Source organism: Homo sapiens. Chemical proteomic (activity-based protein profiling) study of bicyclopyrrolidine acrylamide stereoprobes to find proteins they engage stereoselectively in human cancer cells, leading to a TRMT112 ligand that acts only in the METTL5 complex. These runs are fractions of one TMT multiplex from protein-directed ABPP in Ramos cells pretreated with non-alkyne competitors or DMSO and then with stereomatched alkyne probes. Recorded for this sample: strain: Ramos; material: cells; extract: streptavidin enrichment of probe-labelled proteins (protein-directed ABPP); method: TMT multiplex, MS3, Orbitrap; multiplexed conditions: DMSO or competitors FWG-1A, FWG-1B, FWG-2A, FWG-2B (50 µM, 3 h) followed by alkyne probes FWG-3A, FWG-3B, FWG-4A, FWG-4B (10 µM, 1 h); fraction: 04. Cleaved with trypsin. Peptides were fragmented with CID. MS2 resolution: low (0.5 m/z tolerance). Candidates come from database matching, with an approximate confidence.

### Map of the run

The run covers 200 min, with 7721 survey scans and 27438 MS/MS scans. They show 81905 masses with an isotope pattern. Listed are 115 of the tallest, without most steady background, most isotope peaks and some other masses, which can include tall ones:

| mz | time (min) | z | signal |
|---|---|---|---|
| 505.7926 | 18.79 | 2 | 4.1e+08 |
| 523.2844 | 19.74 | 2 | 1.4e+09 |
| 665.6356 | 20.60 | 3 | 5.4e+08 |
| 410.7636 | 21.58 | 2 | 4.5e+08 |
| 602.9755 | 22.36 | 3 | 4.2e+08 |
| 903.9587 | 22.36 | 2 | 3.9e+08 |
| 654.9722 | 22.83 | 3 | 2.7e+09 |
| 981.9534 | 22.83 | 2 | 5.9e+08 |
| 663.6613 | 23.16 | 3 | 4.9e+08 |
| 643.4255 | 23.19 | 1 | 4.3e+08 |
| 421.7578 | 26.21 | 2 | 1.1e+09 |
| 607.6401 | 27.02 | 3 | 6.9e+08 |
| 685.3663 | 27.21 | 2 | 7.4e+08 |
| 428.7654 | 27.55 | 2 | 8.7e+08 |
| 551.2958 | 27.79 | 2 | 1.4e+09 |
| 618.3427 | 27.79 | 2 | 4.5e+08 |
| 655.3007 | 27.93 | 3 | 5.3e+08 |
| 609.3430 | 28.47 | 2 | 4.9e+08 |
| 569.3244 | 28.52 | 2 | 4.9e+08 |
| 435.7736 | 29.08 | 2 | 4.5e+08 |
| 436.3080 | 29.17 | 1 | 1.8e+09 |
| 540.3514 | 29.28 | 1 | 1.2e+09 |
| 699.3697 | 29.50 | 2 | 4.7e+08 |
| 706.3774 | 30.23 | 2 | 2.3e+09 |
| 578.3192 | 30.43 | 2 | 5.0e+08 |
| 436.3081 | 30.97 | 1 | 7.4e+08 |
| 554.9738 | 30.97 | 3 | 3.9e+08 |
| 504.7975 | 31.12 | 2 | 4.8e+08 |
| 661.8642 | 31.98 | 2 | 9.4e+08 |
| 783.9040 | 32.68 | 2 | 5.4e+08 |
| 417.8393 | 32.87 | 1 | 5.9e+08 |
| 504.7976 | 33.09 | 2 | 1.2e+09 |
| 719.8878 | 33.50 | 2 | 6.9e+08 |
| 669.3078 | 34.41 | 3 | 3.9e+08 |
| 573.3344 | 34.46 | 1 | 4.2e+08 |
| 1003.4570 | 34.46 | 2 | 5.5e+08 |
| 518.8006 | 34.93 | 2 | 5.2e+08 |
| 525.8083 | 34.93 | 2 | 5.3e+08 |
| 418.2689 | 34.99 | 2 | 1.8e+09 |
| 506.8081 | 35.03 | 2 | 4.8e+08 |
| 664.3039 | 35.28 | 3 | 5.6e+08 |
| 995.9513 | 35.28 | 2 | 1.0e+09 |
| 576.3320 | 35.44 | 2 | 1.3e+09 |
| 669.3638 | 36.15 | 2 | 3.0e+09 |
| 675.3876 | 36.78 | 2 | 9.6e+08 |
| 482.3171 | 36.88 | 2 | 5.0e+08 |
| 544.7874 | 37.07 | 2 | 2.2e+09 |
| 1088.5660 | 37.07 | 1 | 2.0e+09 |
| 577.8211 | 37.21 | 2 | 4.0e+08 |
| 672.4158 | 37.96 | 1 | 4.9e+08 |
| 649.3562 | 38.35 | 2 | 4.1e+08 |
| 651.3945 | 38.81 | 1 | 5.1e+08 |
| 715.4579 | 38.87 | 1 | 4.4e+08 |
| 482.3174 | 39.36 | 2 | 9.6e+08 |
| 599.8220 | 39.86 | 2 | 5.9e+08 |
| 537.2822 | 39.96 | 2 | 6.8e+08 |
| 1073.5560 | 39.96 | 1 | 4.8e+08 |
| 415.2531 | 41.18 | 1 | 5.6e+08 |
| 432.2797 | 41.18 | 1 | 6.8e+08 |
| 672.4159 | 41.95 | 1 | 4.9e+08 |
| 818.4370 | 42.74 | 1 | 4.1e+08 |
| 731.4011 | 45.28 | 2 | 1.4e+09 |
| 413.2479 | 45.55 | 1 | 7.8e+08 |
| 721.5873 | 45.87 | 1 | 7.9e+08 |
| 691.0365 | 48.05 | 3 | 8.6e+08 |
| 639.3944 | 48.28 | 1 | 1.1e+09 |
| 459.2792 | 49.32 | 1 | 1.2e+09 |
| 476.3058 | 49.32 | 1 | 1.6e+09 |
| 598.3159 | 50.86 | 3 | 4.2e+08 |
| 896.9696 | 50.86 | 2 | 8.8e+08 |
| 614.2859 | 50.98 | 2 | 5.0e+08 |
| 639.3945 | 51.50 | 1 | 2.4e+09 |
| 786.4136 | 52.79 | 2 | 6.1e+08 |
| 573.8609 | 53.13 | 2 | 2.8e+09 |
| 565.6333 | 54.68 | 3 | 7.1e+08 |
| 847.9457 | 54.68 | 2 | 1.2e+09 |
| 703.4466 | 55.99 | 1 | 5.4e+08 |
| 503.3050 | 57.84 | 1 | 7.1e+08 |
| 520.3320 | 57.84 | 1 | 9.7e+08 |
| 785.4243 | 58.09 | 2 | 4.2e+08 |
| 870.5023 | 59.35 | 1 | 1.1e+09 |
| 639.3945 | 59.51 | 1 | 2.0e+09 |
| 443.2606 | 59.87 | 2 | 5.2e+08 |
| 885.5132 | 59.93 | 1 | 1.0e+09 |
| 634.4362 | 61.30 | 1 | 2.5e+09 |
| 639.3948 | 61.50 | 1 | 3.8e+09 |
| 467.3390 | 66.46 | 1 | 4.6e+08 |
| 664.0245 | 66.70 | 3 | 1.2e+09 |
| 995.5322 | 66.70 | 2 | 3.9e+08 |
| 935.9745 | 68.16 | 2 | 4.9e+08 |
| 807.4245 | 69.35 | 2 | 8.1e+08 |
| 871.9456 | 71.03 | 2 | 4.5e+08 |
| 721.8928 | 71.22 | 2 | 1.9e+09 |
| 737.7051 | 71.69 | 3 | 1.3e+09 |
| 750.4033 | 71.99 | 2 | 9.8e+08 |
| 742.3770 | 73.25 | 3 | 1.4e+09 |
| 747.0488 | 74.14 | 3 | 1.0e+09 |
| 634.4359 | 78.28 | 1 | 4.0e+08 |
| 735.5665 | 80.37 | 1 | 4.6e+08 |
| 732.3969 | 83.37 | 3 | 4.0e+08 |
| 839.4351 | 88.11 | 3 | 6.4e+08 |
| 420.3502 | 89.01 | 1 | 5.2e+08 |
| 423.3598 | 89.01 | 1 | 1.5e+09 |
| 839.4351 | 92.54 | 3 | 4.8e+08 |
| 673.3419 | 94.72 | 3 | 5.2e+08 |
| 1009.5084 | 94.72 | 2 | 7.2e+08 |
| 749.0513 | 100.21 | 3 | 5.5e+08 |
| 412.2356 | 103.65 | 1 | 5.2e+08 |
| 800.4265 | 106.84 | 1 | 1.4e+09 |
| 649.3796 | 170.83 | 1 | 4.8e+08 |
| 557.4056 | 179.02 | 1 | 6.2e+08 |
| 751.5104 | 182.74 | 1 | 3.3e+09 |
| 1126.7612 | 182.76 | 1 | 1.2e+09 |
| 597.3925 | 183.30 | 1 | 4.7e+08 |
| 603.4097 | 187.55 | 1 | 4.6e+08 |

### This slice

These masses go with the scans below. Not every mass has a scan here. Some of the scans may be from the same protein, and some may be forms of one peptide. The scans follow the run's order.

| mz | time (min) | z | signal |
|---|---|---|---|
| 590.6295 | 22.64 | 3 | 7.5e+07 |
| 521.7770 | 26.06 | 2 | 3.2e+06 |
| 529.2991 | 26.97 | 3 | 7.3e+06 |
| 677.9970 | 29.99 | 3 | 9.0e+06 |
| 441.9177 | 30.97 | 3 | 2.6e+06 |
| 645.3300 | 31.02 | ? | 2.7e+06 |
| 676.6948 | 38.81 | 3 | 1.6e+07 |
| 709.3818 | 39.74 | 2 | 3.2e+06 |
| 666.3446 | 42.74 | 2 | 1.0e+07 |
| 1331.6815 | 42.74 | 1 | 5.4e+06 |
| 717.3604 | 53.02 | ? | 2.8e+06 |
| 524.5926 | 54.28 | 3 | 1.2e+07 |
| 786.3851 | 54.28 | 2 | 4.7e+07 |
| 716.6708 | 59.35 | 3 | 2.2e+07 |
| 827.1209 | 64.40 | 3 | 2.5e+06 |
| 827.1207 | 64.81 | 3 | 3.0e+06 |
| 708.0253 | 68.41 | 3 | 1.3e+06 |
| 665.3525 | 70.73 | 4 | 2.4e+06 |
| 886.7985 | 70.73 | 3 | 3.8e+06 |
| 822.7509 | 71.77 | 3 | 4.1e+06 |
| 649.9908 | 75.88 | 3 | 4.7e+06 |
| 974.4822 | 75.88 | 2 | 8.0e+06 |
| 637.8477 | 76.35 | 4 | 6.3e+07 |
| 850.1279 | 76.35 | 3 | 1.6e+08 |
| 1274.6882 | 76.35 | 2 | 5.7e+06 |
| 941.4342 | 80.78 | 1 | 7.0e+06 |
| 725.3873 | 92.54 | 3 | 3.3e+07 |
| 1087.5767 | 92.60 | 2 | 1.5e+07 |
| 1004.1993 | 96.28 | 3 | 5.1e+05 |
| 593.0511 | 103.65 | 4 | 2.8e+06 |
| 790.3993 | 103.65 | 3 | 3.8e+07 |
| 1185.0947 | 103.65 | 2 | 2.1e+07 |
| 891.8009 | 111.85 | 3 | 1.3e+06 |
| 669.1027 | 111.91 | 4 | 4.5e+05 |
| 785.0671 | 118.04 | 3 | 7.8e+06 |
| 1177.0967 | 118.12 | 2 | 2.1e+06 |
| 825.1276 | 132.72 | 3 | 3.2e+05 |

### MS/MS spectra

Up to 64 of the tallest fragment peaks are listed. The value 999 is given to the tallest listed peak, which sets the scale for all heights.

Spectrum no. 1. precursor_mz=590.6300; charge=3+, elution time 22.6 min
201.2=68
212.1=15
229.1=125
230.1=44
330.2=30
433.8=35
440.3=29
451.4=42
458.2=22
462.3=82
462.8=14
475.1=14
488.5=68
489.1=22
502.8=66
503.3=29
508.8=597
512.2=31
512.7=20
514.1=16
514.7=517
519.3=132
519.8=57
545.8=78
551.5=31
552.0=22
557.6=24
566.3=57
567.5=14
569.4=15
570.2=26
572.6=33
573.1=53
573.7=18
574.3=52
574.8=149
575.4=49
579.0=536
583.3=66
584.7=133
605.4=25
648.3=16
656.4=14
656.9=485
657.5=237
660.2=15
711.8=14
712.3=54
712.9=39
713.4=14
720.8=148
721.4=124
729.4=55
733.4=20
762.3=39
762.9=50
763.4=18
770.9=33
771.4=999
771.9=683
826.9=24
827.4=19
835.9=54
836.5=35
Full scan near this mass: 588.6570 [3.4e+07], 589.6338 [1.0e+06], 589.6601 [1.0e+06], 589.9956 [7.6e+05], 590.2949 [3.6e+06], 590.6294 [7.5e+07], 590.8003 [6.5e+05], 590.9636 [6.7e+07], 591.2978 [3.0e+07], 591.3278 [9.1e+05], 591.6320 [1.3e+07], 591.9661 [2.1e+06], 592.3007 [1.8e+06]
Assignments: 451.4 y1+, 566.3 y2+, 729.4 y3+, 462.3 y5++, 519.3 y6++, 583.3 y7++, 656.9 y8++, 720.8 y9++, 771.4 y10++, 514.7 y10+++, 835.9 y11++, 229.1 b2+, 330.2 b3+, 458.2 b4+, 605.4 b5+, 440.3 b4-H2O+, 201.2 a2+, 584.7 parent-H2O+++, 567.5 y2+ isotope
Matches:
#1 VETQFQNGHYDK[TMTpro] - 0.99
From: Acetyl-CoA carboxylase 1 (ACACA, Q13085)

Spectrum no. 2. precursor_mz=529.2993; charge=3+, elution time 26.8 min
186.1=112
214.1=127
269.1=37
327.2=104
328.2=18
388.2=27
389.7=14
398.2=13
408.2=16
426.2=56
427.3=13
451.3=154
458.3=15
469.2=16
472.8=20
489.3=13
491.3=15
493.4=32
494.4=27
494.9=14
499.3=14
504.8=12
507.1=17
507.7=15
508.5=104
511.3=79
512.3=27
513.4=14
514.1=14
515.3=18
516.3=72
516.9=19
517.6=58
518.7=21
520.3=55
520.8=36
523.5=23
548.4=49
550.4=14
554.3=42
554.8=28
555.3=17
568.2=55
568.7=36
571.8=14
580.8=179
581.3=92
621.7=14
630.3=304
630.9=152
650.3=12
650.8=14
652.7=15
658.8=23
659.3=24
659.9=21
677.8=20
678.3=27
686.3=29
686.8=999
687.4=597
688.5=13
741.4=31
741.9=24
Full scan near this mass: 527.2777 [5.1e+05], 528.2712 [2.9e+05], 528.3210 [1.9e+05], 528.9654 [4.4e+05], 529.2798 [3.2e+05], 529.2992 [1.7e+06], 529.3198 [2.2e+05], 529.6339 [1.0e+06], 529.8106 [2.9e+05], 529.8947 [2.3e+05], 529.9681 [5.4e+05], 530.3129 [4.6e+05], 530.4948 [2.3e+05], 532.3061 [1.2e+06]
Assignments: 451.3 y1+, 472.8 y5++, 516.3 y6++, 580.8 y7++, 630.3 y8++, 686.8 y9++, 214.1 b2+, 327.2 b3+, 426.2 b4+, 568.2 b10++, 186.1 a2+, 427.3 b4+ isotope
Matches:
#1 NVLVESEHQVK[TMTpro] - 0.99
From: Tyrosine-protein kinase JAK1 (JAK1, P23458)

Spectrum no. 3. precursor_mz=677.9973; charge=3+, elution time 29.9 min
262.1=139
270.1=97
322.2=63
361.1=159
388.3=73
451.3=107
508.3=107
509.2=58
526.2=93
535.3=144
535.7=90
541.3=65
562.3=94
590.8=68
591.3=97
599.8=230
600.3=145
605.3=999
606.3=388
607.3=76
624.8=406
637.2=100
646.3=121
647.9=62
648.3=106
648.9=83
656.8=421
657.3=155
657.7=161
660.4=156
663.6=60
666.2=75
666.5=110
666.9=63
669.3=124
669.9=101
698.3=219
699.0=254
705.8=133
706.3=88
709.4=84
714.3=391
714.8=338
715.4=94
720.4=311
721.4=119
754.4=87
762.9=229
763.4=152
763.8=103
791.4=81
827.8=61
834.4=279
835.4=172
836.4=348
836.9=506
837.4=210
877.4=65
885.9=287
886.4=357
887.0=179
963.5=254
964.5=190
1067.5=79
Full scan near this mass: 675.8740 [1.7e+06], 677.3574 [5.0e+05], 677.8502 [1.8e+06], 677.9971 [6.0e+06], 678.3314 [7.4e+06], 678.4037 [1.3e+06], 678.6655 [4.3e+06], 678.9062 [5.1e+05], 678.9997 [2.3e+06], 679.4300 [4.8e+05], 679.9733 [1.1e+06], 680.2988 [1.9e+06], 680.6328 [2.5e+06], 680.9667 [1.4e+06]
Assignments: 322.2 y2+, 605.3 y5+, 720.4 y6+, 834.4 y7+, 963.5 y8+, 698.3 y9++, 836.9 y11++, 886.4 y12++, 262.1 b2+, 361.1 b3+, 637.2 b5+, 535.3 b6++, 599.8 b7++, 656.8 b8++, 714.3 b9++, 590.8 b7-H2O++, 647.9 b8-H2O++, 508.3 y4+ or b4+, 762.9 y10++ or b10++, 606.3 y5+ isotope, 721.4 y6+ isotope, 835.4 y7+ isotope, 964.5 y8+ isotope
Matches:
#1 TC[Carbamidomethyl]VFEK[TMTpro]ENDPSVM[Oxidation]R - 0.99
From: Acetyl-CoA carboxylase 1 (ACACA, Q13085)

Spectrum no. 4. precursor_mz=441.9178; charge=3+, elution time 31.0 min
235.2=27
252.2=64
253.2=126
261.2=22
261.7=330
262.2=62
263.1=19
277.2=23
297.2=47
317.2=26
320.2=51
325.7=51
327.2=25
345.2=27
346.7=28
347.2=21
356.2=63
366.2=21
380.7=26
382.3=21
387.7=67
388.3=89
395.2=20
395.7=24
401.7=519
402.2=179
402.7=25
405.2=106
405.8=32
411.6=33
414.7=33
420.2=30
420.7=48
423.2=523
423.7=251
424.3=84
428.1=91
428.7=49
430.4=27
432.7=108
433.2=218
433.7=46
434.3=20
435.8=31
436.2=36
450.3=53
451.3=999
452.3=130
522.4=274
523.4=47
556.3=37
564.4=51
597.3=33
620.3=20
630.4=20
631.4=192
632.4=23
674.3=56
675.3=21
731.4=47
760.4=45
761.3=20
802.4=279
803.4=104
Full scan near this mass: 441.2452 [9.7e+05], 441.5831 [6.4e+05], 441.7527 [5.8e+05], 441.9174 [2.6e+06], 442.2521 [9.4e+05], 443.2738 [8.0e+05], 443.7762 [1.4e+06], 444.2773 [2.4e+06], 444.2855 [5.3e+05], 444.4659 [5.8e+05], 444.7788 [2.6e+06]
Assignments: 451.3 y1+, 522.4 y2+, 261.7 y2++, 674.3 b5+, 731.4 b6+, 802.4 b7+, 401.7 b7++, 433.2 y1-H2O+, 452.3 y1+ isotope, 523.4 y2+ isotope, 675.3 b5+ isotope, 803.4 b7+ isotope
Matches:
#1 M[Oxidation]HLYLGAAK[TMTpro] - 0.95
From: Acetyl-CoA carboxylase 1 (ACACA, Q13085) (or a close relative)

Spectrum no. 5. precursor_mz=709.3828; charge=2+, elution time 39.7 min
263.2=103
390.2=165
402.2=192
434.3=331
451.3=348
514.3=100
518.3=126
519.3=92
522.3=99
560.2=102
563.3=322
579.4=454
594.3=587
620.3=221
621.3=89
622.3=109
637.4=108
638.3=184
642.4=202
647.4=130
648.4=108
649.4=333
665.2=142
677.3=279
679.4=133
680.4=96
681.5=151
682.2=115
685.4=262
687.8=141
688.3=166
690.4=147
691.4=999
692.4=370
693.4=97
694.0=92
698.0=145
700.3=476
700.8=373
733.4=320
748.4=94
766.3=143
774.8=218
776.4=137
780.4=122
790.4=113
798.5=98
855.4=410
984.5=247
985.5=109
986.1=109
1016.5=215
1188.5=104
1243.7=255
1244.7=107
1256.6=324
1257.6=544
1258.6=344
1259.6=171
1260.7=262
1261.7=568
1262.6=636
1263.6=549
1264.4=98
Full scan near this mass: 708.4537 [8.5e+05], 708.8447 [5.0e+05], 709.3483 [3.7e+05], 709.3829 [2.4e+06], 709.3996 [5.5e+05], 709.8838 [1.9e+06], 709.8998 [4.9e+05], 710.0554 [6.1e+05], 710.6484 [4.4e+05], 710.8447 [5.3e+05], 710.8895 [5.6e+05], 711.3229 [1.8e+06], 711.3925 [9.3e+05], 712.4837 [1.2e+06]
Assignments: 402.2 y3+, 685.4 y6+, 798.5 y7+, 855.4 y8+, 984.5 y9+, 434.3 b1+, 563.3 b2+, 620.3 b3+, 733.4 b4+, 790.4 b5+, 1016.5 b7+, 1243.7 b9+, 514.3 y4-NH3+, 700.3 parent-H2O++, 621.3 b3+ isotope, 985.5 y9+ isotope, 1244.7 b9+ isotope
Matches:
#1 [TMTpro]-EEGIGPENLR - 0.99
From: Acetyl-CoA carboxylase 1 (ACACA, Q13085)

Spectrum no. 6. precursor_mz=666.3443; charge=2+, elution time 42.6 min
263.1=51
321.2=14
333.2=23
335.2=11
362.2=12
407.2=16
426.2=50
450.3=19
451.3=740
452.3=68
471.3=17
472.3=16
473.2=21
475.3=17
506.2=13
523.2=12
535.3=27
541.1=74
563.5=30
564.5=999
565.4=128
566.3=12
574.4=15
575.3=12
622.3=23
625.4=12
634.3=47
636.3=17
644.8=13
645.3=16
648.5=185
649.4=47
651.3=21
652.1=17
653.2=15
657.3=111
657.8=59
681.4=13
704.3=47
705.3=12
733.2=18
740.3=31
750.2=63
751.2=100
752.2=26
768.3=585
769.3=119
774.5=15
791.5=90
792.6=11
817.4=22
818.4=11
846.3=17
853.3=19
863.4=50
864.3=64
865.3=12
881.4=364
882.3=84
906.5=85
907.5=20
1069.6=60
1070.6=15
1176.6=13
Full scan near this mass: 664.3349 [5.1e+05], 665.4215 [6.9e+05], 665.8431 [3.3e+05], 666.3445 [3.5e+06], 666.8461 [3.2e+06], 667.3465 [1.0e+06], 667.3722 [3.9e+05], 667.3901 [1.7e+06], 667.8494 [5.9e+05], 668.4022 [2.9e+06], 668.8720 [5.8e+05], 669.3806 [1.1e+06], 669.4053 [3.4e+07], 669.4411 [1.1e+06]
Assignments: 451.3 y1+, 564.5 y2+, 791.5 y4+, 906.5 y5+, 1069.6 y6+, 535.3 y6++, 263.1 b2+, 426.2 b3+, 541.1 b4+, 768.3 b6+, 881.4 b7+, 651.3 b5-H2O+, 750.2 b6-H2O+, 751.2 b6-NH3+, 863.4 b7-H2O+, 864.3 b7-NH3+, 740.3 a6+, 657.3 parent-H2O++, 452.3 y1+ isotope, 565.4 y2+ isotope, 752.2 b6-NH3+ isotope, 769.3 b6+ isotope, 792.6 y4+ isotope, 865.3 b7-NH3+ isotope, 882.3 b7+ isotope, 907.5 y5+ isotope, 1070.6 y6+ isotope
Matches:
#1 DM[Oxidation]YDQVLK[TMTpro] - 0.99
From: Acetyl-CoA carboxylase 1 (ACACA, Q13085) (or a close relative)

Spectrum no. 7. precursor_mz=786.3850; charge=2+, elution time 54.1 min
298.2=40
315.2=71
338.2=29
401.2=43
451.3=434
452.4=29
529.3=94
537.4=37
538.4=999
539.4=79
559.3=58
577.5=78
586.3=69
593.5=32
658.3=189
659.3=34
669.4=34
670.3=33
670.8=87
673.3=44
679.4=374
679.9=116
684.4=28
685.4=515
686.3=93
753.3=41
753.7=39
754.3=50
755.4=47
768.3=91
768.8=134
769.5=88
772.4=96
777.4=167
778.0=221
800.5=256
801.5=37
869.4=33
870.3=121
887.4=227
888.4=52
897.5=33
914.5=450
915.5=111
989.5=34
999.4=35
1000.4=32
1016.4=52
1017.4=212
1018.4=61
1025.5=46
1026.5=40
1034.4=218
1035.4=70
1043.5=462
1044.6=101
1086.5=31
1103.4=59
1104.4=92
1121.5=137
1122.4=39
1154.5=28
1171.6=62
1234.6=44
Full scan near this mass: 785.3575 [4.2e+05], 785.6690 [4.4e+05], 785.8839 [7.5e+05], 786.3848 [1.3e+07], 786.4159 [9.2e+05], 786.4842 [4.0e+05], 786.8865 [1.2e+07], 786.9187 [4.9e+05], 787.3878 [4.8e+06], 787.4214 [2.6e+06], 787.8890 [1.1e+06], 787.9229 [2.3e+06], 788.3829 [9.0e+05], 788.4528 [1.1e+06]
Assignments: 451.3 y1+, 538.4 y2+, 685.4 y3+, 800.5 y4+, 914.5 y5+, 1043.5 y6+, 1171.6 y7+, 586.3 y7++, 679.4 y8++, 401.2 b3+, 529.3 b4+, 658.3 b5+, 772.4 b6+, 887.4 b7+, 1034.4 b8+, 1121.5 b9+, 897.5 y5-NH3+, 1025.5 y6-H2O+, 1154.5 y7-NH3+, 754.3 b6-H2O+, 869.4 b7-H2O+, 870.3 b7-NH3+, 1016.4 b8-H2O+, 1017.4 b8-NH3+, 1103.4 b9-H2O+, 1104.4 b9-NH3+, 777.4 parent-H2O++, 452.4 y1+ isotope, 539.4 y2+ isotope, 659.3 b5+ isotope, 686.3 y3+ isotope, 801.5 y4+ isotope, 888.4 b7+ isotope, 915.5 y5+ isotope, 1018.4 b8-NH3+ isotope, 1035.4 b8+ isotope, 1044.6 y6+ isotope, 1122.4 b9+ isotope
Matches:
#1 VDWQENDFSK[TMTpro] - 0.99
From: Acetyl-CoA carboxylase 1 (ACACA, Q13085)

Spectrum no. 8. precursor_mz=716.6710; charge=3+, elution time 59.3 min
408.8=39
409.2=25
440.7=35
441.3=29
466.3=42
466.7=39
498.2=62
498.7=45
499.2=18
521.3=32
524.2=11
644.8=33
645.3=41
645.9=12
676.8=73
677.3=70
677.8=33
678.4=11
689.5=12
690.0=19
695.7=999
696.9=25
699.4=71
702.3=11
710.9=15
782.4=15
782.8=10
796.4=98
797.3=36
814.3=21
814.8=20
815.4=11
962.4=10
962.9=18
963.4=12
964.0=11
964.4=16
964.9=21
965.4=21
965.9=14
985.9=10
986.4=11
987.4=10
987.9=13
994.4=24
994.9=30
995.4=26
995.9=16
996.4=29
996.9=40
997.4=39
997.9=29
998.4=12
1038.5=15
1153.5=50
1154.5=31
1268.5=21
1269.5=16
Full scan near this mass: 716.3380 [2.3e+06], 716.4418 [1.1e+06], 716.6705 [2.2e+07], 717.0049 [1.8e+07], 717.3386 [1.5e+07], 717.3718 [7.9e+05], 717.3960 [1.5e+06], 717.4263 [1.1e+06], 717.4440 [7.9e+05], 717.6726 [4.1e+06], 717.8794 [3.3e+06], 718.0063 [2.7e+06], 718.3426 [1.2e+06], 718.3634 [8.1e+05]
Assignments: 440.7 y7++, 995.4 y8+, 498.2 y8++, 676.8 y11++, 814.3 y13++, 521.3 b2+, 796.4 b4+, 1153.5 b7+, 1268.5 b8+, 797.3 b4+ isotope, 1154.5 b7+ isotope, 1269.5 b8+ isotope
Matches:
#1 [TMTpro]-TDC[Carbamidomethyl]DIEDDRLAAM[Oxidation]FR - 0.90
From: Acetyl-CoA carboxylase 1 (ACACA, Q13085)

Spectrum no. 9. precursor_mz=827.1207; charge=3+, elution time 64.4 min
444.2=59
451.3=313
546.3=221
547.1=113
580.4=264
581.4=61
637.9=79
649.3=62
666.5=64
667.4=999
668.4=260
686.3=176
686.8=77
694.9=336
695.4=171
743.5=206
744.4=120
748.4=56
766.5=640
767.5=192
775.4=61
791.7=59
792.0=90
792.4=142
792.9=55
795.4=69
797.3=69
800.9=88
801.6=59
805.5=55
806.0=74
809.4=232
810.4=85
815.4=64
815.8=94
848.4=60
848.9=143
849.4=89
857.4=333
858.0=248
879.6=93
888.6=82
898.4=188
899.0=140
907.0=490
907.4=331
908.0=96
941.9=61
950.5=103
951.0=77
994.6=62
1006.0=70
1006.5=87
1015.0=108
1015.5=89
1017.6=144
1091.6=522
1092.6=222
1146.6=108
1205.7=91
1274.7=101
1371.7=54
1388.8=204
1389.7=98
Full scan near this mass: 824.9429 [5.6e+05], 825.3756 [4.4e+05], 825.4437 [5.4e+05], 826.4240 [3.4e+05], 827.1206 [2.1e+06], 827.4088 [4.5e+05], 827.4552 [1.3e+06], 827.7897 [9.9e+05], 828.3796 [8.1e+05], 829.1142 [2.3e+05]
Assignments: 451.3 y1+, 580.4 y2+, 667.4 y3+, 766.5 y4+, 879.6 y5+, 994.6 y6+, 1091.6 y7+, 546.3 y7++, 1205.7 y8+, 775.4 b4+, 888.6 b5+, 1017.6 b6+, 1146.6 b7+, 1274.7 b8+, 637.9 b8++, 1388.8 b9+, 694.9 b9++, 743.5 b10++, 800.9 b11++, 857.4 b12++, 907.0 b13++, 950.5 b14++, 1015.0 b15++, 649.3 y3-H2O+, 748.4 y4-H2O+, 1371.7 b9-NH3+, 792.0 b11-H2O++, 848.4 b12-H2O++, 1006.5 b15-NH3++ or b15-H2O++, 581.4 y2+ isotope, 668.4 y3+ isotope, 767.5 y4+ isotope, 1092.6 y7+ isotope, 1389.7 b9+ isotope
Matches:
#1 DINK[TMTpro]LEEQNPDIVSEK[TMTpro] - 0.99
From: Tyrosine-protein kinase JAK1 (JAK1, P23458)

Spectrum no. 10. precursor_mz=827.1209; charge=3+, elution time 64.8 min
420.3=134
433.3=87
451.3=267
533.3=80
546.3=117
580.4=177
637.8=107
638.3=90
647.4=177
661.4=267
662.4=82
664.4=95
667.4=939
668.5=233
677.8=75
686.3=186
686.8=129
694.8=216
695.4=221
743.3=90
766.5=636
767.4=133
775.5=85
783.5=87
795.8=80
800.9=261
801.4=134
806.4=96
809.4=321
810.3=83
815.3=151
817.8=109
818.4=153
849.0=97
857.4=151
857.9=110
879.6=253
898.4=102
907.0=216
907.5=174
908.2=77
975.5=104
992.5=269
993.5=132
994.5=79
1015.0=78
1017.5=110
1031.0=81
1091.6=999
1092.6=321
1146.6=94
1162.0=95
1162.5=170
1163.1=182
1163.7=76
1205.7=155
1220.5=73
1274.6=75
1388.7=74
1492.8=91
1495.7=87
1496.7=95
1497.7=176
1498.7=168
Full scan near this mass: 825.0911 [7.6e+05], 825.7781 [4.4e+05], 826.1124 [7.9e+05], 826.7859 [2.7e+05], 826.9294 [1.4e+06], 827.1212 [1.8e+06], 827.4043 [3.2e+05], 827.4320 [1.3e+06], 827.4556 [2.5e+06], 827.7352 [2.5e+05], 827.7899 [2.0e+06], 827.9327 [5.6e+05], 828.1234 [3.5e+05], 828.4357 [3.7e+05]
The same precursor as scan 9 and at about the same time. Shared peaks include scan 9's y1+, y2+, y3+, y4+, y5+, y7+, y7++ and y8+.
Assignments: 451.3 y1+, 580.4 y2+, 667.4 y3+, 766.5 y4+, 879.6 y5+, 1091.6 y7+, 546.3 y7++, 1205.7 y8+, 775.5 b4+, 1017.5 b6+, 1146.6 b7+, 1274.6 b8+, 637.8 b8++, 1388.7 b9+, 695.4 b9++, 743.3 b10++, 800.9 b11++, 857.4 b12++, 907.0 b13++, 1015.0 b15++, 668.5 y3+ isotope, 767.4 y4+ isotope, 1092.6 y7+ isotope
Matches:
#1 DINK[TMTpro]LEEQNPDIVSEK[TMTpro] - 0.99
From: Tyrosine-protein kinase JAK1 (JAK1, P23458)

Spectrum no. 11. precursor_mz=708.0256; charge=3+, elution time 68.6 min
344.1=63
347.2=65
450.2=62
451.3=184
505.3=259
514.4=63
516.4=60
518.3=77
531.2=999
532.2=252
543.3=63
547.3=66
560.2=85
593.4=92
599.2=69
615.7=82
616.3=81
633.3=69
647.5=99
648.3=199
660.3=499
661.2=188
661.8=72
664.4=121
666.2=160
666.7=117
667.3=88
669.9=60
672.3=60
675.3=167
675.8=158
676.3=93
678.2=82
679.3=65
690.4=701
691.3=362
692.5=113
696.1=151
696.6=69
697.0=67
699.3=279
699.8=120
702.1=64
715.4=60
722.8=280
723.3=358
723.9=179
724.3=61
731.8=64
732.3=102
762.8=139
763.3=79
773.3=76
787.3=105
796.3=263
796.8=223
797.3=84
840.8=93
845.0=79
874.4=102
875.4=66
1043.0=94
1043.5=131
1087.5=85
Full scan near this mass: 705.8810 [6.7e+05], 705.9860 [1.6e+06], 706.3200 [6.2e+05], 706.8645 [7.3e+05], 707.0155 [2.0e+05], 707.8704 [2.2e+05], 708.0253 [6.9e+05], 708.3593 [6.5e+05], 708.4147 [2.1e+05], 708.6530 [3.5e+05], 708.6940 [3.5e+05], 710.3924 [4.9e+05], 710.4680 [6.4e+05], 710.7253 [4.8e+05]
Assignments: 531.2 y4+, 660.3 y5+, 773.3 y6+, 874.4 y7+, 505.3 b2+, 715.4 b4+, 560.2 b8++, 675.3 b10++, 732.3 b11++, 796.3 b12++, 845.0 b13++, 787.3 b12-H2O++, 702.1 parent-H2O+++, 532.2 y4+ isotope, 661.2 y5+ isotope, 875.4 y7+ isotope
Matches:
#1 [TMTpro]-TVPIDDSSETLEPVC[Carbamidomethyl]R - 0.90
From: Ubiquitin carboxyl-terminal hydrolase 16 (USP16, Q9Y5T5)

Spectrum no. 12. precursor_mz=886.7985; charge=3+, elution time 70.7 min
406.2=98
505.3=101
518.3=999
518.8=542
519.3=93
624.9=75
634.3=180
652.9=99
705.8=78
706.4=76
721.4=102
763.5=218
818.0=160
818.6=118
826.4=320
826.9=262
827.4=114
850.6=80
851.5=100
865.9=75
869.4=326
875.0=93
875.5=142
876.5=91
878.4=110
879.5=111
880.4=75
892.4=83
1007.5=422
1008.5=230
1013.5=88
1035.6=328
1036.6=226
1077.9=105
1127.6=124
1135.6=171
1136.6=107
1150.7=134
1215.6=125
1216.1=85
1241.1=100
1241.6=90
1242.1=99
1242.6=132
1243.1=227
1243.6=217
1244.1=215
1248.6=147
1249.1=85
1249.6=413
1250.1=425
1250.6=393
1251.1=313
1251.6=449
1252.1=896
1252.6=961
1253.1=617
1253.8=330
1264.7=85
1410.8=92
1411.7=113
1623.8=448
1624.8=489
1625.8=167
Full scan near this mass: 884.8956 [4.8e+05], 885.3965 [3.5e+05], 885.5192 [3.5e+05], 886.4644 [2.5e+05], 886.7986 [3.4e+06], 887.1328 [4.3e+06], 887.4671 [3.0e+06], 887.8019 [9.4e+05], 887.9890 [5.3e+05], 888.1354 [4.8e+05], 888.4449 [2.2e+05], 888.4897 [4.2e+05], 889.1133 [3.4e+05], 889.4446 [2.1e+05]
Assignments: 721.4 y3+, 850.6 y4+, 1035.6 y6+, 518.3 y6++, 1150.7 y7+, 1410.8 y9+, 705.8 y9++, 826.4 y11++, 1013.5 y14++, 1077.9 y15++, 1127.6 y16++, 406.2 b1+, 505.3 b2+, 634.3 b3+, 763.5 b4+, 892.4 b5+, 1007.5 b6+, 1135.6 b7+, 1248.6 b8+, 624.9 b8++, 1623.8 b11+, 1242.6 b16++, 875.0 y12-H2O++, 1008.5 b6+ isotope, 1036.6 y6+ isotope, 1136.6 b7+ isotope, 1624.8 b11+ isotope
Matches:
#1 [TMTpro]-TVEEEDQIFLDGQENK[TMTpro]R - 0.99
From: Nuclear envelope pore membrane protein POM 121 (POM121, Q96HA1) (or a close relative)

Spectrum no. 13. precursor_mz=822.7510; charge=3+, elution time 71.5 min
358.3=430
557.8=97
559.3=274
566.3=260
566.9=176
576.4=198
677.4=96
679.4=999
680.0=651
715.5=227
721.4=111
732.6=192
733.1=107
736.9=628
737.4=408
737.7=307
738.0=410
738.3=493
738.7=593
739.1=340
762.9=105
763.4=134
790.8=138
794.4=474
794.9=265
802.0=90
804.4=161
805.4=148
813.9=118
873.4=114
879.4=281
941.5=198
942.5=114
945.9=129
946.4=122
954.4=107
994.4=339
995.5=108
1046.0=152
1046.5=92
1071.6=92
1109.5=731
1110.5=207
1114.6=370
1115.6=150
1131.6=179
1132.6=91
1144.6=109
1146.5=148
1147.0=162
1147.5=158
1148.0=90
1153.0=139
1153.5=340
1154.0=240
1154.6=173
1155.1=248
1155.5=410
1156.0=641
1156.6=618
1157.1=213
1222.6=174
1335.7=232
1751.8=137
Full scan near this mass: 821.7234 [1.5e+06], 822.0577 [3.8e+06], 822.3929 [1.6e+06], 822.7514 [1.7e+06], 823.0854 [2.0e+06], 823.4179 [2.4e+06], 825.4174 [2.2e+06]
Assignments: 559.3 y5+, 715.5 y6+, 358.3 y6++, 1131.6 y10+, 566.3 y10++, 679.4 y12++, 736.9 y13++, 794.4 y14++, 1046.0 y19++, 576.4 b3+, 677.4 b4+, 879.4 b6+, 994.4 b7+, 1109.5 b8+, 1222.6 b9+, 1335.7 b10+, 790.8 b12++, 1751.8 b14+, 954.4 b15++, 1147.0 b19++, 946.4 y17++ or b15-NH3++, 995.5 b7+ isotope, 1110.5 b8+ isotope, 1132.6 y10+ isotope
Matches:
#1 [TMTpro]-AAETSDDDLIPFGDRPTVSR - 0.99
From: Roquin-1 (RC3H1, Q5TC82)

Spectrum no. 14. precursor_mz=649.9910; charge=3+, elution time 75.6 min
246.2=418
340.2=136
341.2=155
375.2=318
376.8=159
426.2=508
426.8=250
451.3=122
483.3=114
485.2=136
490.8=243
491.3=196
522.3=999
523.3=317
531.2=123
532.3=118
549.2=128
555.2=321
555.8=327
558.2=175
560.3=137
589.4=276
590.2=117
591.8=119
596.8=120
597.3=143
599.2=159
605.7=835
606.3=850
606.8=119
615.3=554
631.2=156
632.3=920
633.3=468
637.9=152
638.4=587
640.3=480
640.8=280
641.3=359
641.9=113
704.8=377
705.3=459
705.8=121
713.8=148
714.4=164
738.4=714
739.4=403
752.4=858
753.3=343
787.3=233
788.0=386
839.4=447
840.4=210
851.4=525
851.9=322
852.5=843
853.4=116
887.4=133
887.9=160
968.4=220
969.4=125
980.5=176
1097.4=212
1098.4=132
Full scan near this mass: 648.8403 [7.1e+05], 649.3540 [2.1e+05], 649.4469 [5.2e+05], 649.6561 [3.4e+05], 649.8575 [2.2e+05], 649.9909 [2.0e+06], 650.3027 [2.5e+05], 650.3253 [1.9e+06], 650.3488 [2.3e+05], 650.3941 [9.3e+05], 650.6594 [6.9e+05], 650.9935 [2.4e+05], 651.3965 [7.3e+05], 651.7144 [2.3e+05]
Assignments: 246.2 y2+, 375.2 y3+, 522.3 y4+, 738.4 y6+, 839.4 y7+, 968.4 y8+, 1097.4 y9+, 549.2 y9++, 589.4 b4+, 752.4 b5+, 851.4 b6+, 980.5 b7+, 490.8 b7++, 555.8 b8++, 606.3 b9++, 714.4 b11++, 787.3 b12++, 851.9 b13++, 887.4 b14++, 596.8 b9-H2O++, 640.3 b10-H2O++, 523.3 y4+ isotope, 590.2 b4+ isotope, 739.4 y6+ isotope, 753.3 b5+ isotope, 840.4 y7+ isotope, 969.4 y8+ isotope, 1098.4 y9+ isotope
Matches:
#1 [TMTpro]-GGLGYVEETSEFEAR - 0.99
From: Tyrosine-protein kinase BAZ1B (BAZ1B, Q9UIG0)

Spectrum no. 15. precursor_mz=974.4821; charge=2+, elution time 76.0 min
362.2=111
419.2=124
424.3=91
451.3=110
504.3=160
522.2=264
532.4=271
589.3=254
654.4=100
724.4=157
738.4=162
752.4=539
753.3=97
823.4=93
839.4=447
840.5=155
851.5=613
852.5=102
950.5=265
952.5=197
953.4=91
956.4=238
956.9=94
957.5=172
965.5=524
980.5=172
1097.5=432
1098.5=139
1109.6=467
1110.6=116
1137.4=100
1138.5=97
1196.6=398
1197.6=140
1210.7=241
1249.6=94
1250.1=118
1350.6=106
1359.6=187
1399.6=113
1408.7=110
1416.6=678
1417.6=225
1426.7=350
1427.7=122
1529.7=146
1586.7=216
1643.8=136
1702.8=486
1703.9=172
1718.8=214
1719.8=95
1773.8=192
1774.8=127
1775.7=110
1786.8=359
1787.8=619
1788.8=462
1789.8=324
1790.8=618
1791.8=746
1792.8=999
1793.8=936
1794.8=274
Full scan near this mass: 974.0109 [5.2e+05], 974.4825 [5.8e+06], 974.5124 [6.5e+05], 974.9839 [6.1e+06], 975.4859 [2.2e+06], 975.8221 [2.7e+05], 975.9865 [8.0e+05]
Same neutral mass as scan 14, in a different charge state and at about the same time. Shared peaks include that scan's b4+, b5+, b6+, b7+, y4+, y6+, y7+ and y9+.
Assignments: 522.2 y4+, 738.4 y6+, 839.4 y7+, 1097.5 y9+, 1196.6 y10+, 1359.6 y11+, 1416.6 y12+, 1529.7 y13+, 1586.7 y14+, 362.2 b1+, 419.2 b2+, 532.4 b3+, 589.3 b4+, 752.4 b5+, 851.5 b6+, 980.5 b7+, 1109.6 b8+, 1210.7 b9+, 1426.7 b11+, 1702.8 b13+, 1773.8 b14+, 950.5 y8-H2O+, 1399.6 y12-NH3+, 1408.7 b11-H2O+, 724.4 a5+, 823.4 a6+, 504.3 a3+ or y4-H2O+, 965.5 parent-H2O++, 753.3 b5+ isotope, 840.5 y7+ isotope, 852.5 b6+ isotope, 1098.5 y9+ isotope, 1110.6 b8+ isotope, 1197.6 y10+ isotope, 1417.6 y12+ isotope, 1427.7 b11+ isotope, 1703.9 b13+ isotope, 1774.8 b14+ isotope
Matches:
#1 [TMTpro]-GGLGYVEETSEFEAR - 0.99
From: Tyrosine-protein kinase BAZ1B (BAZ1B, Q9UIG0)

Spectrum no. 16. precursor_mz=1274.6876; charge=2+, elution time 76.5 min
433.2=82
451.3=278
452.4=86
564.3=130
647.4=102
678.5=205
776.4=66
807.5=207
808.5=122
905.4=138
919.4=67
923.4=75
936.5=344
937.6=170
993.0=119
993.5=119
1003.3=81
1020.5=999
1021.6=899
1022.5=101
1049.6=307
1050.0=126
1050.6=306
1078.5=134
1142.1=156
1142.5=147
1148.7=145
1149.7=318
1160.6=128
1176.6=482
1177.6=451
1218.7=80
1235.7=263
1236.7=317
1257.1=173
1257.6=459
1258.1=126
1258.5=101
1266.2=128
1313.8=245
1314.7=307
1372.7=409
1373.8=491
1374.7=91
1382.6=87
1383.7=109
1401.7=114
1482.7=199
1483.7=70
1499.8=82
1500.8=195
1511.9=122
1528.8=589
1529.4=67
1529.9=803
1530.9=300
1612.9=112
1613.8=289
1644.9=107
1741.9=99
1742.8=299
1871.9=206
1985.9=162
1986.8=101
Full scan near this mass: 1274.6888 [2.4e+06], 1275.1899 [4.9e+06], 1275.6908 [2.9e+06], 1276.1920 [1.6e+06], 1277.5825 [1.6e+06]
Assignments: 451.3 y1+, 564.3 y2+, 678.5 y3+, 807.5 y4+, 936.5 y5+, 1049.6 y6+, 1148.7 y7+, 1235.7 y8+, 1372.7 y9+, 1528.8 y11+, 433.2 b1+, 647.4 b3+, 776.4 b4+, 905.4 b5+, 1020.5 b6+, 1176.6 b8+, 1313.8 b9+, 1499.8 b11+, 1612.9 b12+, 1741.9 b13+, 919.4 y5-NH3+, 1218.7 y8-NH3+, 1511.9 y11-NH3+, 1985.9 y15-NH3+, 1003.3 b6-NH3+, 1382.6 b10-H2O+, 1383.7 b10-NH3+, 1482.7 b11-NH3+, 993.0 b15++ or y15-H2O++, 452.4 y1+ isotope, 808.5 y4+ isotope, 937.6 y5+ isotope, 1177.6 b8+ isotope, 1483.7 b11-NH3+ isotope, 1986.8 y15-NH3+ isotope
Matches:
#1 [TMTpro]-QLTEEDGVHSVIEENIK[TMTpro] - 0.99
From: Acetyl-CoA carboxylase 1 (ACACA, Q13085)

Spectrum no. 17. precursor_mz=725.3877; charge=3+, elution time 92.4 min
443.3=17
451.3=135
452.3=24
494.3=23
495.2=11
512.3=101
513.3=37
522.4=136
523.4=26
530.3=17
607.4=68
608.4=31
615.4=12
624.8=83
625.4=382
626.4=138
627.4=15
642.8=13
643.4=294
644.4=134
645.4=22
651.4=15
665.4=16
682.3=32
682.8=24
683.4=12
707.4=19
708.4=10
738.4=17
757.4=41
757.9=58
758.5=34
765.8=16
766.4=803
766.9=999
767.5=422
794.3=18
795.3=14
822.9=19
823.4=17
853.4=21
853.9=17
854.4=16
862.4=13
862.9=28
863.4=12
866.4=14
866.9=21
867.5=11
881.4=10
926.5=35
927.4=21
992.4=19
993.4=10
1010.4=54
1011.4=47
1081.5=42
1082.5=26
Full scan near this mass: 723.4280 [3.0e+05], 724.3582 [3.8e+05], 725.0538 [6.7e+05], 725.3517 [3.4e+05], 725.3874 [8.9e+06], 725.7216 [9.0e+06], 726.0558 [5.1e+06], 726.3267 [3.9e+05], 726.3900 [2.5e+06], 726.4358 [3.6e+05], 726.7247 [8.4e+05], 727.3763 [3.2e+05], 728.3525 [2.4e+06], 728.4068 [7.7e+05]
Assignments: 451.3 y1+, 522.4 y2+, 624.8 y9++, 682.3 y10++, 766.9 y12++, 643.4 b6+, 926.5 b9+, 512.3 b10++ or b5-H2O+, 452.3 y1+ isotope, 523.4 y2+ isotope, 644.4 b6+ isotope, 927.4 b9+ isotope
Matches:
#1 TVELSIPADPANLDSEAK[TMTpro] - 0.99
From: Acetyl-CoA carboxylase 1 (ACACA, Q13085)

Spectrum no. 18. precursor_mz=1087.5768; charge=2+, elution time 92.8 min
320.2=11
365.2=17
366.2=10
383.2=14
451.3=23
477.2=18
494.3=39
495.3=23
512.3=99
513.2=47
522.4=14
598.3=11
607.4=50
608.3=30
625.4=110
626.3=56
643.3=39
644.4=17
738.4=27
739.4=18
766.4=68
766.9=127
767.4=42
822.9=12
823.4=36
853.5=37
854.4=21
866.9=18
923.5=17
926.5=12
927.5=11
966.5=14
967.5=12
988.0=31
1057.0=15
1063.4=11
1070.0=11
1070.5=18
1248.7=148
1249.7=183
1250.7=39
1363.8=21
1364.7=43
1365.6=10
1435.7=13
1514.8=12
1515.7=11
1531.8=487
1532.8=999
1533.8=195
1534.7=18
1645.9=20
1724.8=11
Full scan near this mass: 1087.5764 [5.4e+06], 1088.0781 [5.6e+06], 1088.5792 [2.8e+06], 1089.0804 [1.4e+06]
Same neutral mass as scan 17, in a different charge state and at about the same time. Recurring here: scan 17's b6+, b9+, y1+, y2+ and y12++.
Assignments: 451.3 y1+, 522.4 y2+, 738.4 y4+, 853.5 y5+, 966.5 y6+, 1248.7 y9+, 1363.8 y10+, 1531.8 y12+, 766.9 y12++, 823.4 y13++, 643.3 b6+, 926.5 b9+, 512.3 b5-H2O+, 625.4 b6-H2O+, 626.3 b6-H2O+ isotope, 644.4 b6+ isotope, 854.4 y5+ isotope
Matches:
#1 TVELSIPADPANLDSEAK[TMTpro] - 0.99
From: Acetyl-CoA carboxylase 1 (ACACA, Q13085)

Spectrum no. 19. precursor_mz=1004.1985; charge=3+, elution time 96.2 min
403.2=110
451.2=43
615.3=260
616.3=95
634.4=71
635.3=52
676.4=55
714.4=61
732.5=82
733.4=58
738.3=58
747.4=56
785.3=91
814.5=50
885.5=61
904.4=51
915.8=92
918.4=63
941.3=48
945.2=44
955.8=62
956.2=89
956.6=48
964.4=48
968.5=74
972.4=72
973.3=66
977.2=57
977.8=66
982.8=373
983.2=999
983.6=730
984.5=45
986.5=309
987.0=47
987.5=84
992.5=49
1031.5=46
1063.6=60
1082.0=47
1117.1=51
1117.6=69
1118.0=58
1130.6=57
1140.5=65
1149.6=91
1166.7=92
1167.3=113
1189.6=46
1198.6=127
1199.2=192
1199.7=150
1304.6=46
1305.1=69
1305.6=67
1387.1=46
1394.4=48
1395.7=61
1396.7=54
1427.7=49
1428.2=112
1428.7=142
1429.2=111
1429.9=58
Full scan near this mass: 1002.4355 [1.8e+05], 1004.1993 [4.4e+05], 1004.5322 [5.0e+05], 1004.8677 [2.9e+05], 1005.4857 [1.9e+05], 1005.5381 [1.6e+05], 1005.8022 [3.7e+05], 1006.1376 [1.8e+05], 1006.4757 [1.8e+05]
Assignments: 403.2 y3+, 615.3 y5+, 714.4 y6+, 785.3 y7+, 747.4 y10++, 634.4 b3+, 918.4 b6+, 1031.5 b7+, 1130.6 b8+, 1149.6 b15++, 1198.6 b16++, 1304.6 b18++, 616.3 y5+ isotope
Matches:
#1 [TMTpro]-TLDNVAIVEEEK[TMTpro]M[Oxidation]EAVPDVER - 0.80
From: (E3-independent) E2 ubiquitin-conjugating enzyme (UBE2O, Q9C0C9), if the peptide is right

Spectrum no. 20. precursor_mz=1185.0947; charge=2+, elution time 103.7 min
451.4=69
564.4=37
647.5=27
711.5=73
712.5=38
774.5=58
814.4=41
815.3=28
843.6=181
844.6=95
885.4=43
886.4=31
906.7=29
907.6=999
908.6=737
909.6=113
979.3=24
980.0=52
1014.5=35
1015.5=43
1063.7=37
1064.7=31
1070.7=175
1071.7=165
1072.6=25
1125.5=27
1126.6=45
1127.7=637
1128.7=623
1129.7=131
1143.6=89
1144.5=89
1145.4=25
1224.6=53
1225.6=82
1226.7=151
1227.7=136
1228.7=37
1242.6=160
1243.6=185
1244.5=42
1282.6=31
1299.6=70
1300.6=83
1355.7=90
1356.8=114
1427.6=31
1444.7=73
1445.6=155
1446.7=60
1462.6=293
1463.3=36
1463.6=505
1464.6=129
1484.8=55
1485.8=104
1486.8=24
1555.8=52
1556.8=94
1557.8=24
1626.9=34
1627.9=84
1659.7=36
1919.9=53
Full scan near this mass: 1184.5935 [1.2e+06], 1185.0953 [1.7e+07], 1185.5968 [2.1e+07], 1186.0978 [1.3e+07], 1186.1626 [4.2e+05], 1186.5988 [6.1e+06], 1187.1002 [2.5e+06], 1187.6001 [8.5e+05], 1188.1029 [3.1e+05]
Assignments: 451.4 y1+, 564.4 y2+, 711.5 y3+, 907.6 y5+, 1070.7 y6+, 1127.7 y7+, 1226.7 y8+, 1355.7 y9+, 1484.8 y10+, 1555.8 y11+, 1626.9 y12+, 814.4 b8+, 885.4 b9+, 1014.5 b10+, 1143.6 b11+, 1242.6 b12+, 1299.6 b13+, 1462.6 b14+, 1125.5 b11-H2O+, 1126.6 b11-NH3+, 1224.6 b12-H2O+, 1225.6 b12-NH3+, 1282.6 b13-NH3+, 1444.7 b14-H2O+, 1445.6 b14-NH3+, 712.5 y3+ isotope, 886.4 b9+ isotope, 908.6 y5+ isotope, 1227.7 y8+ isotope, 1446.7 b14-NH3+ isotope
Matches:
#1 DVDDGLQAAEEVGYPVM[Oxidation]IK[TMTpro] - 0.99
From: Acetyl-CoA carboxylase 1 (ACACA, Q13085)

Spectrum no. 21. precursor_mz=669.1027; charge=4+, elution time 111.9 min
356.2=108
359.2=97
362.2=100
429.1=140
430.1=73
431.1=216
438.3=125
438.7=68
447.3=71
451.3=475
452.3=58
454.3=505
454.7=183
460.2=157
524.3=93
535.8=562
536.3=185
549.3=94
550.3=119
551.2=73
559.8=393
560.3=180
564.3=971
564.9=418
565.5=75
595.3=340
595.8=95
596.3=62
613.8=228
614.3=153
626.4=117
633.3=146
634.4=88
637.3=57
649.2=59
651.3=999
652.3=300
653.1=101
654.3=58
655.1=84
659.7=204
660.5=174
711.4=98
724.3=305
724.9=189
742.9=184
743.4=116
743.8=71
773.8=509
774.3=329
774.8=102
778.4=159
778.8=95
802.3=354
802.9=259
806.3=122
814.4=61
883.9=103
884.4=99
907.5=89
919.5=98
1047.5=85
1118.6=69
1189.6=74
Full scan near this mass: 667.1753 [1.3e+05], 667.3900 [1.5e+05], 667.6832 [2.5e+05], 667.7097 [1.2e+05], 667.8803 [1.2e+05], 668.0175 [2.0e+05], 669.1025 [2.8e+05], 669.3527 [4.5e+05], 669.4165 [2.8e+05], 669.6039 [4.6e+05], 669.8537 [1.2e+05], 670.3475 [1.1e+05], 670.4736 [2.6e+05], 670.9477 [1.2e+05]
Relative to scan 20, the neutral mass is about 304.21 Da heavier. The peaks in common include scan 20's y1+, y2+, y3+ and y5+. Moved by the same mass: scan 20's b8+ to 1118.6, b9+ to 1189.6.
Assignments: 451.3 y1+, 564.3 y2+, 711.4 y3+, 907.5 y5+, 454.3 y5++, 535.8 y6++, 613.8 y8++, 742.9 y10++, 778.8 y11++, 814.4 y12++, 806.3 b5+, 919.5 b6+, 1047.5 b7+, 1118.6 b8+, 1189.6 b9+, 595.3 b9++, 659.7 b10++, 724.3 b11++, 773.8 b12++, 802.3 b13++, 883.9 b14++, 452.3 y1+ isotope
Matches:
#1 [TMTpro]-DVDDGLQAAEEVGYPVM[Oxidation]IK[TMTpro] - 0.99
From: Acetyl-CoA carboxylase 1 (ACACA, Q13085)

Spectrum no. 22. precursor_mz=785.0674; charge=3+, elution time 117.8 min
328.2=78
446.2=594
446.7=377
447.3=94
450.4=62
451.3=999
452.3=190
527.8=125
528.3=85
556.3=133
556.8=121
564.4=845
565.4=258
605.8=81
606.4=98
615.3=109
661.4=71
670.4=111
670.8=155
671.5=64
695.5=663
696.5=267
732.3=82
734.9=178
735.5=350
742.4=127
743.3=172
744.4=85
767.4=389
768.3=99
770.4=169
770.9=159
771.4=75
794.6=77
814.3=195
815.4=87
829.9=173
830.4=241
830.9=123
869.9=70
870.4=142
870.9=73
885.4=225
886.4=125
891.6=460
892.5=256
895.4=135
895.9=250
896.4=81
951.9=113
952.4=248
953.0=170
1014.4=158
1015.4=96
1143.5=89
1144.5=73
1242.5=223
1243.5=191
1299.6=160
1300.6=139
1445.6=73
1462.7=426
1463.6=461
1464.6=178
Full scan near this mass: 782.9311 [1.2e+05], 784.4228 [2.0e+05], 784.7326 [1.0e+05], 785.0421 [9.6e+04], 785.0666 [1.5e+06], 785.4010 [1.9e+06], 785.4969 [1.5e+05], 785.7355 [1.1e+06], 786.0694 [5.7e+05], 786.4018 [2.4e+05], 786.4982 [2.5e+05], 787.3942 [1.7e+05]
Relative to scan 20, this peptide measures about 15.99 Da lighter. The peaks in common include scan 20's b9+, b10+, b11+, b12+, b13+, b14+, y1+ and y2+. Moved by the same mass: that scan's y3+ to 695.5, y5+ to 891.6.
Assignments: 451.3 y1+, 564.4 y2+, 695.5 y3+, 794.6 y4+, 891.6 y5+, 446.2 y5++, 527.8 y6++, 556.3 y7++, 605.8 y8++, 670.8 y9++, 734.9 y10++, 770.4 y11++, 870.4 y13++, 615.3 b6+, 743.3 b7+, 814.3 b8+, 885.4 b9+, 1014.4 b10+, 1143.5 b11+, 1242.5 b12+, 1299.6 b13+, 1462.7 b14+, 732.3 b14++, 830.4 b16++, 895.9 b17++, 951.9 b18++, 661.4 y9-H2O++, 1445.6 b14-NH3+, 452.3 y1+ isotope, 565.4 y2+ isotope, 696.5 y3+ isotope, 744.4 b7+ isotope, 815.4 b8+ isotope, 886.4 b9+ isotope, 892.5 y5+ isotope, 1015.4 b10+ isotope, 1144.5 b11+ isotope, 1243.5 b12+ isotope, 1300.6 b13+ isotope, 1463.6 b14+ isotope
Matches:
#1 DVDDGLQAAEEVGYPVMIK[TMTpro] - 0.99
From: Acetyl-CoA carboxylase 1 (ACACA, Q13085)

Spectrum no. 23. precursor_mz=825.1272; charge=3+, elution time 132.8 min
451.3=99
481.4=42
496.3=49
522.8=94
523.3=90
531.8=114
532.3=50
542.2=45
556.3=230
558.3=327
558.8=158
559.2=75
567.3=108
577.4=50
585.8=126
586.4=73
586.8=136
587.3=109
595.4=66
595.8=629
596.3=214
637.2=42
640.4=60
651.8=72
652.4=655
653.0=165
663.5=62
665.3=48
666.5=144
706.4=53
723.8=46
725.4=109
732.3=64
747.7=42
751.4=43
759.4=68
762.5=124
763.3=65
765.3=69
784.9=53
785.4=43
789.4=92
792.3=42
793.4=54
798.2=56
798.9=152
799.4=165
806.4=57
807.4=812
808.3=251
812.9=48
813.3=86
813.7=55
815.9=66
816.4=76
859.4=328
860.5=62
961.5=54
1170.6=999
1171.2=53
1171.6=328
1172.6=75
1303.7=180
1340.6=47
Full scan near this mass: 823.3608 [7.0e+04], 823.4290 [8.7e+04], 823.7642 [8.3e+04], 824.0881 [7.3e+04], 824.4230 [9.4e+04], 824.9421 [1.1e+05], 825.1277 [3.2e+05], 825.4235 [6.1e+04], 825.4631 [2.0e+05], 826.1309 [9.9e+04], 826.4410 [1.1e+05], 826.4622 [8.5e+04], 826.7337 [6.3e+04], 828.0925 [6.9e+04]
Assignments: 859.4 y8+, 1170.6 y11+, 585.8 y11++, 706.4 y14++, 663.5 b4+, 762.5 b5+, 961.5 b7+, 531.8 b8++, 595.8 b10++, 1303.7 b11+, 652.4 b11++, 751.4 b13++, 558.3 y6-H2O+, 532.3 b3-H2O+, 860.5 y8+ isotope
Matches:
#1 [TMTpro]-ASSIVAQTAGIPTLPWSGSGLR - 0.90
From: Acetyl-CoA carboxylase 1 (ACACA, Q13085)

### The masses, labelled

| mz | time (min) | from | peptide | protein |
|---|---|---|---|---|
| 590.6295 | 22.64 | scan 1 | VETQFQNGHYDK[TMTpro] | ACACA |
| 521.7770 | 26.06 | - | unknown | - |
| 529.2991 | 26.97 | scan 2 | NVLVESEHQVK[TMTpro] | JAK1 |
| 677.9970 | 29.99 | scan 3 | TC[Carbamidomethyl]VFEK[TMTpro]ENDPSVM[Oxidation]R | ACACA |
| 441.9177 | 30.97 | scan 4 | M[Oxidation]HLYLGAAK[TMTpro] | ACACA (or a close relative) |
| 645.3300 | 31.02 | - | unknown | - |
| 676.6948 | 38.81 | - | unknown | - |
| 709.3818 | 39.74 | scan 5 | [TMTpro]-EEGIGPENLR | ACACA |
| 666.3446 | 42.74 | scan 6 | DM[Oxidation]YDQVLK[TMTpro] | ACACA (or a close relative) |
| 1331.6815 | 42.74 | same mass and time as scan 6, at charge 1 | DM[Oxidation]YDQVLK[TMTpro] | ACACA (or a close relative) |
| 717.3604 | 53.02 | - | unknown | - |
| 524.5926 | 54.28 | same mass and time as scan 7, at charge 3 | VDWQENDFSK[TMTpro] | ACACA |
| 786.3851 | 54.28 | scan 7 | VDWQENDFSK[TMTpro] | ACACA |
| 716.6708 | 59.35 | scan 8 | [TMTpro]-TDC[Carbamidomethyl]DIEDDRLAAM[Oxidation]FR | ACACA |
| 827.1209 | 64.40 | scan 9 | DINK[TMTpro]LEEQNPDIVSEK[TMTpro] | JAK1 |
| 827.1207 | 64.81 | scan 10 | DINK[TMTpro]LEEQNPDIVSEK[TMTpro] | JAK1 |
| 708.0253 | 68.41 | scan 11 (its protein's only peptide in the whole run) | [TMTpro]-TVPIDDSSETLEPVC[Carbamidomethyl]R | USP16 (rests on one peptide) |
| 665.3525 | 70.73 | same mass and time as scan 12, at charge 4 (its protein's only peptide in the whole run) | [TMTpro]-TVEEEDQIFLDGQENK[TMTpro]R | POM121 (or a close relative) (rests on one peptide) |
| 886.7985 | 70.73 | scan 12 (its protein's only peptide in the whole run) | [TMTpro]-TVEEEDQIFLDGQENK[TMTpro]R | POM121 (or a close relative) (rests on one peptide) |
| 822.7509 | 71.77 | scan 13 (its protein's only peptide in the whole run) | [TMTpro]-AAETSDDDLIPFGDRPTVSR | RC3H1 (rests on one peptide) |
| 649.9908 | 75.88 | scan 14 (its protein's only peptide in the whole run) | [TMTpro]-GGLGYVEETSEFEAR | BAZ1B (rests on one peptide) |
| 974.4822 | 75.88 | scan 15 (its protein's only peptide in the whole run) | [TMTpro]-GGLGYVEETSEFEAR | BAZ1B (rests on one peptide) |
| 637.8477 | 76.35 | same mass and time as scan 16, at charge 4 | [TMTpro]-QLTEEDGVHSVIEENIK[TMTpro] | ACACA |
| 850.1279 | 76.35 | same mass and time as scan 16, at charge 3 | [TMTpro]-QLTEEDGVHSVIEENIK[TMTpro] | ACACA |
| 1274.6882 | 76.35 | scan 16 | [TMTpro]-QLTEEDGVHSVIEENIK[TMTpro] | ACACA |
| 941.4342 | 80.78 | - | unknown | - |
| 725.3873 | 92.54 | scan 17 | TVELSIPADPANLDSEAK[TMTpro] | ACACA |
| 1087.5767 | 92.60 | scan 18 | TVELSIPADPANLDSEAK[TMTpro] | ACACA |
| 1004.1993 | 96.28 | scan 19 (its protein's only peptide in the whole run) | [TMTpro]-TLDNVAIVEEEK[TMTpro]M[Oxidation]EAVPDVER (uncertain) | UBE2O, if the peptide is right (rests on one peptide) |
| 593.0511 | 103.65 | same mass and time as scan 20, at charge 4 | DVDDGLQAAEEVGYPVM[Oxidation]IK[TMTpro] | ACACA |
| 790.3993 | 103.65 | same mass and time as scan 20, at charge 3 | DVDDGLQAAEEVGYPVM[Oxidation]IK[TMTpro] | ACACA |
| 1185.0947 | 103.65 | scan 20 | DVDDGLQAAEEVGYPVM[Oxidation]IK[TMTpro] | ACACA |
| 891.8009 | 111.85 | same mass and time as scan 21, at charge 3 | [TMTpro]-DVDDGLQAAEEVGYPVM[Oxidation]IK[TMTpro] | ACACA |
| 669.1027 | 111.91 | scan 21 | [TMTpro]-DVDDGLQAAEEVGYPVM[Oxidation]IK[TMTpro] | ACACA |
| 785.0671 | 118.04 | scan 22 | DVDDGLQAAEEVGYPVMIK[TMTpro] | ACACA |
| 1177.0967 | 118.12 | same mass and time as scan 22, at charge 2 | DVDDGLQAAEEVGYPVMIK[TMTpro] | ACACA |
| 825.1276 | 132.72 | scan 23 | [TMTpro]-ASSIVAQTAGIPTLPWSGSGLR | ACACA |

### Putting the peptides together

- Scans 1, 3, 4, 5, 6, 7, 8, 16, 17, 18, 20, 21, 22 and 23: 11 peptides of Acetyl-CoA carboxylase 1 (ACACA, Q13085). These scans cover residues 245-276, 293-311, 742-755, 997-1008, 1295-1309, 1401-1409, 1789-1798, 1992-2009, 2055-2062 and 2277-2293 of its 2346 residues. 2 of the peptides could also come from a close relative.
- Scans 2, 9 and 10: 2 peptides of Tyrosine-protein kinase JAK1 (JAK1, P23458). These scans cover residues 844-859 and 1008-1018 of its 1154 residues.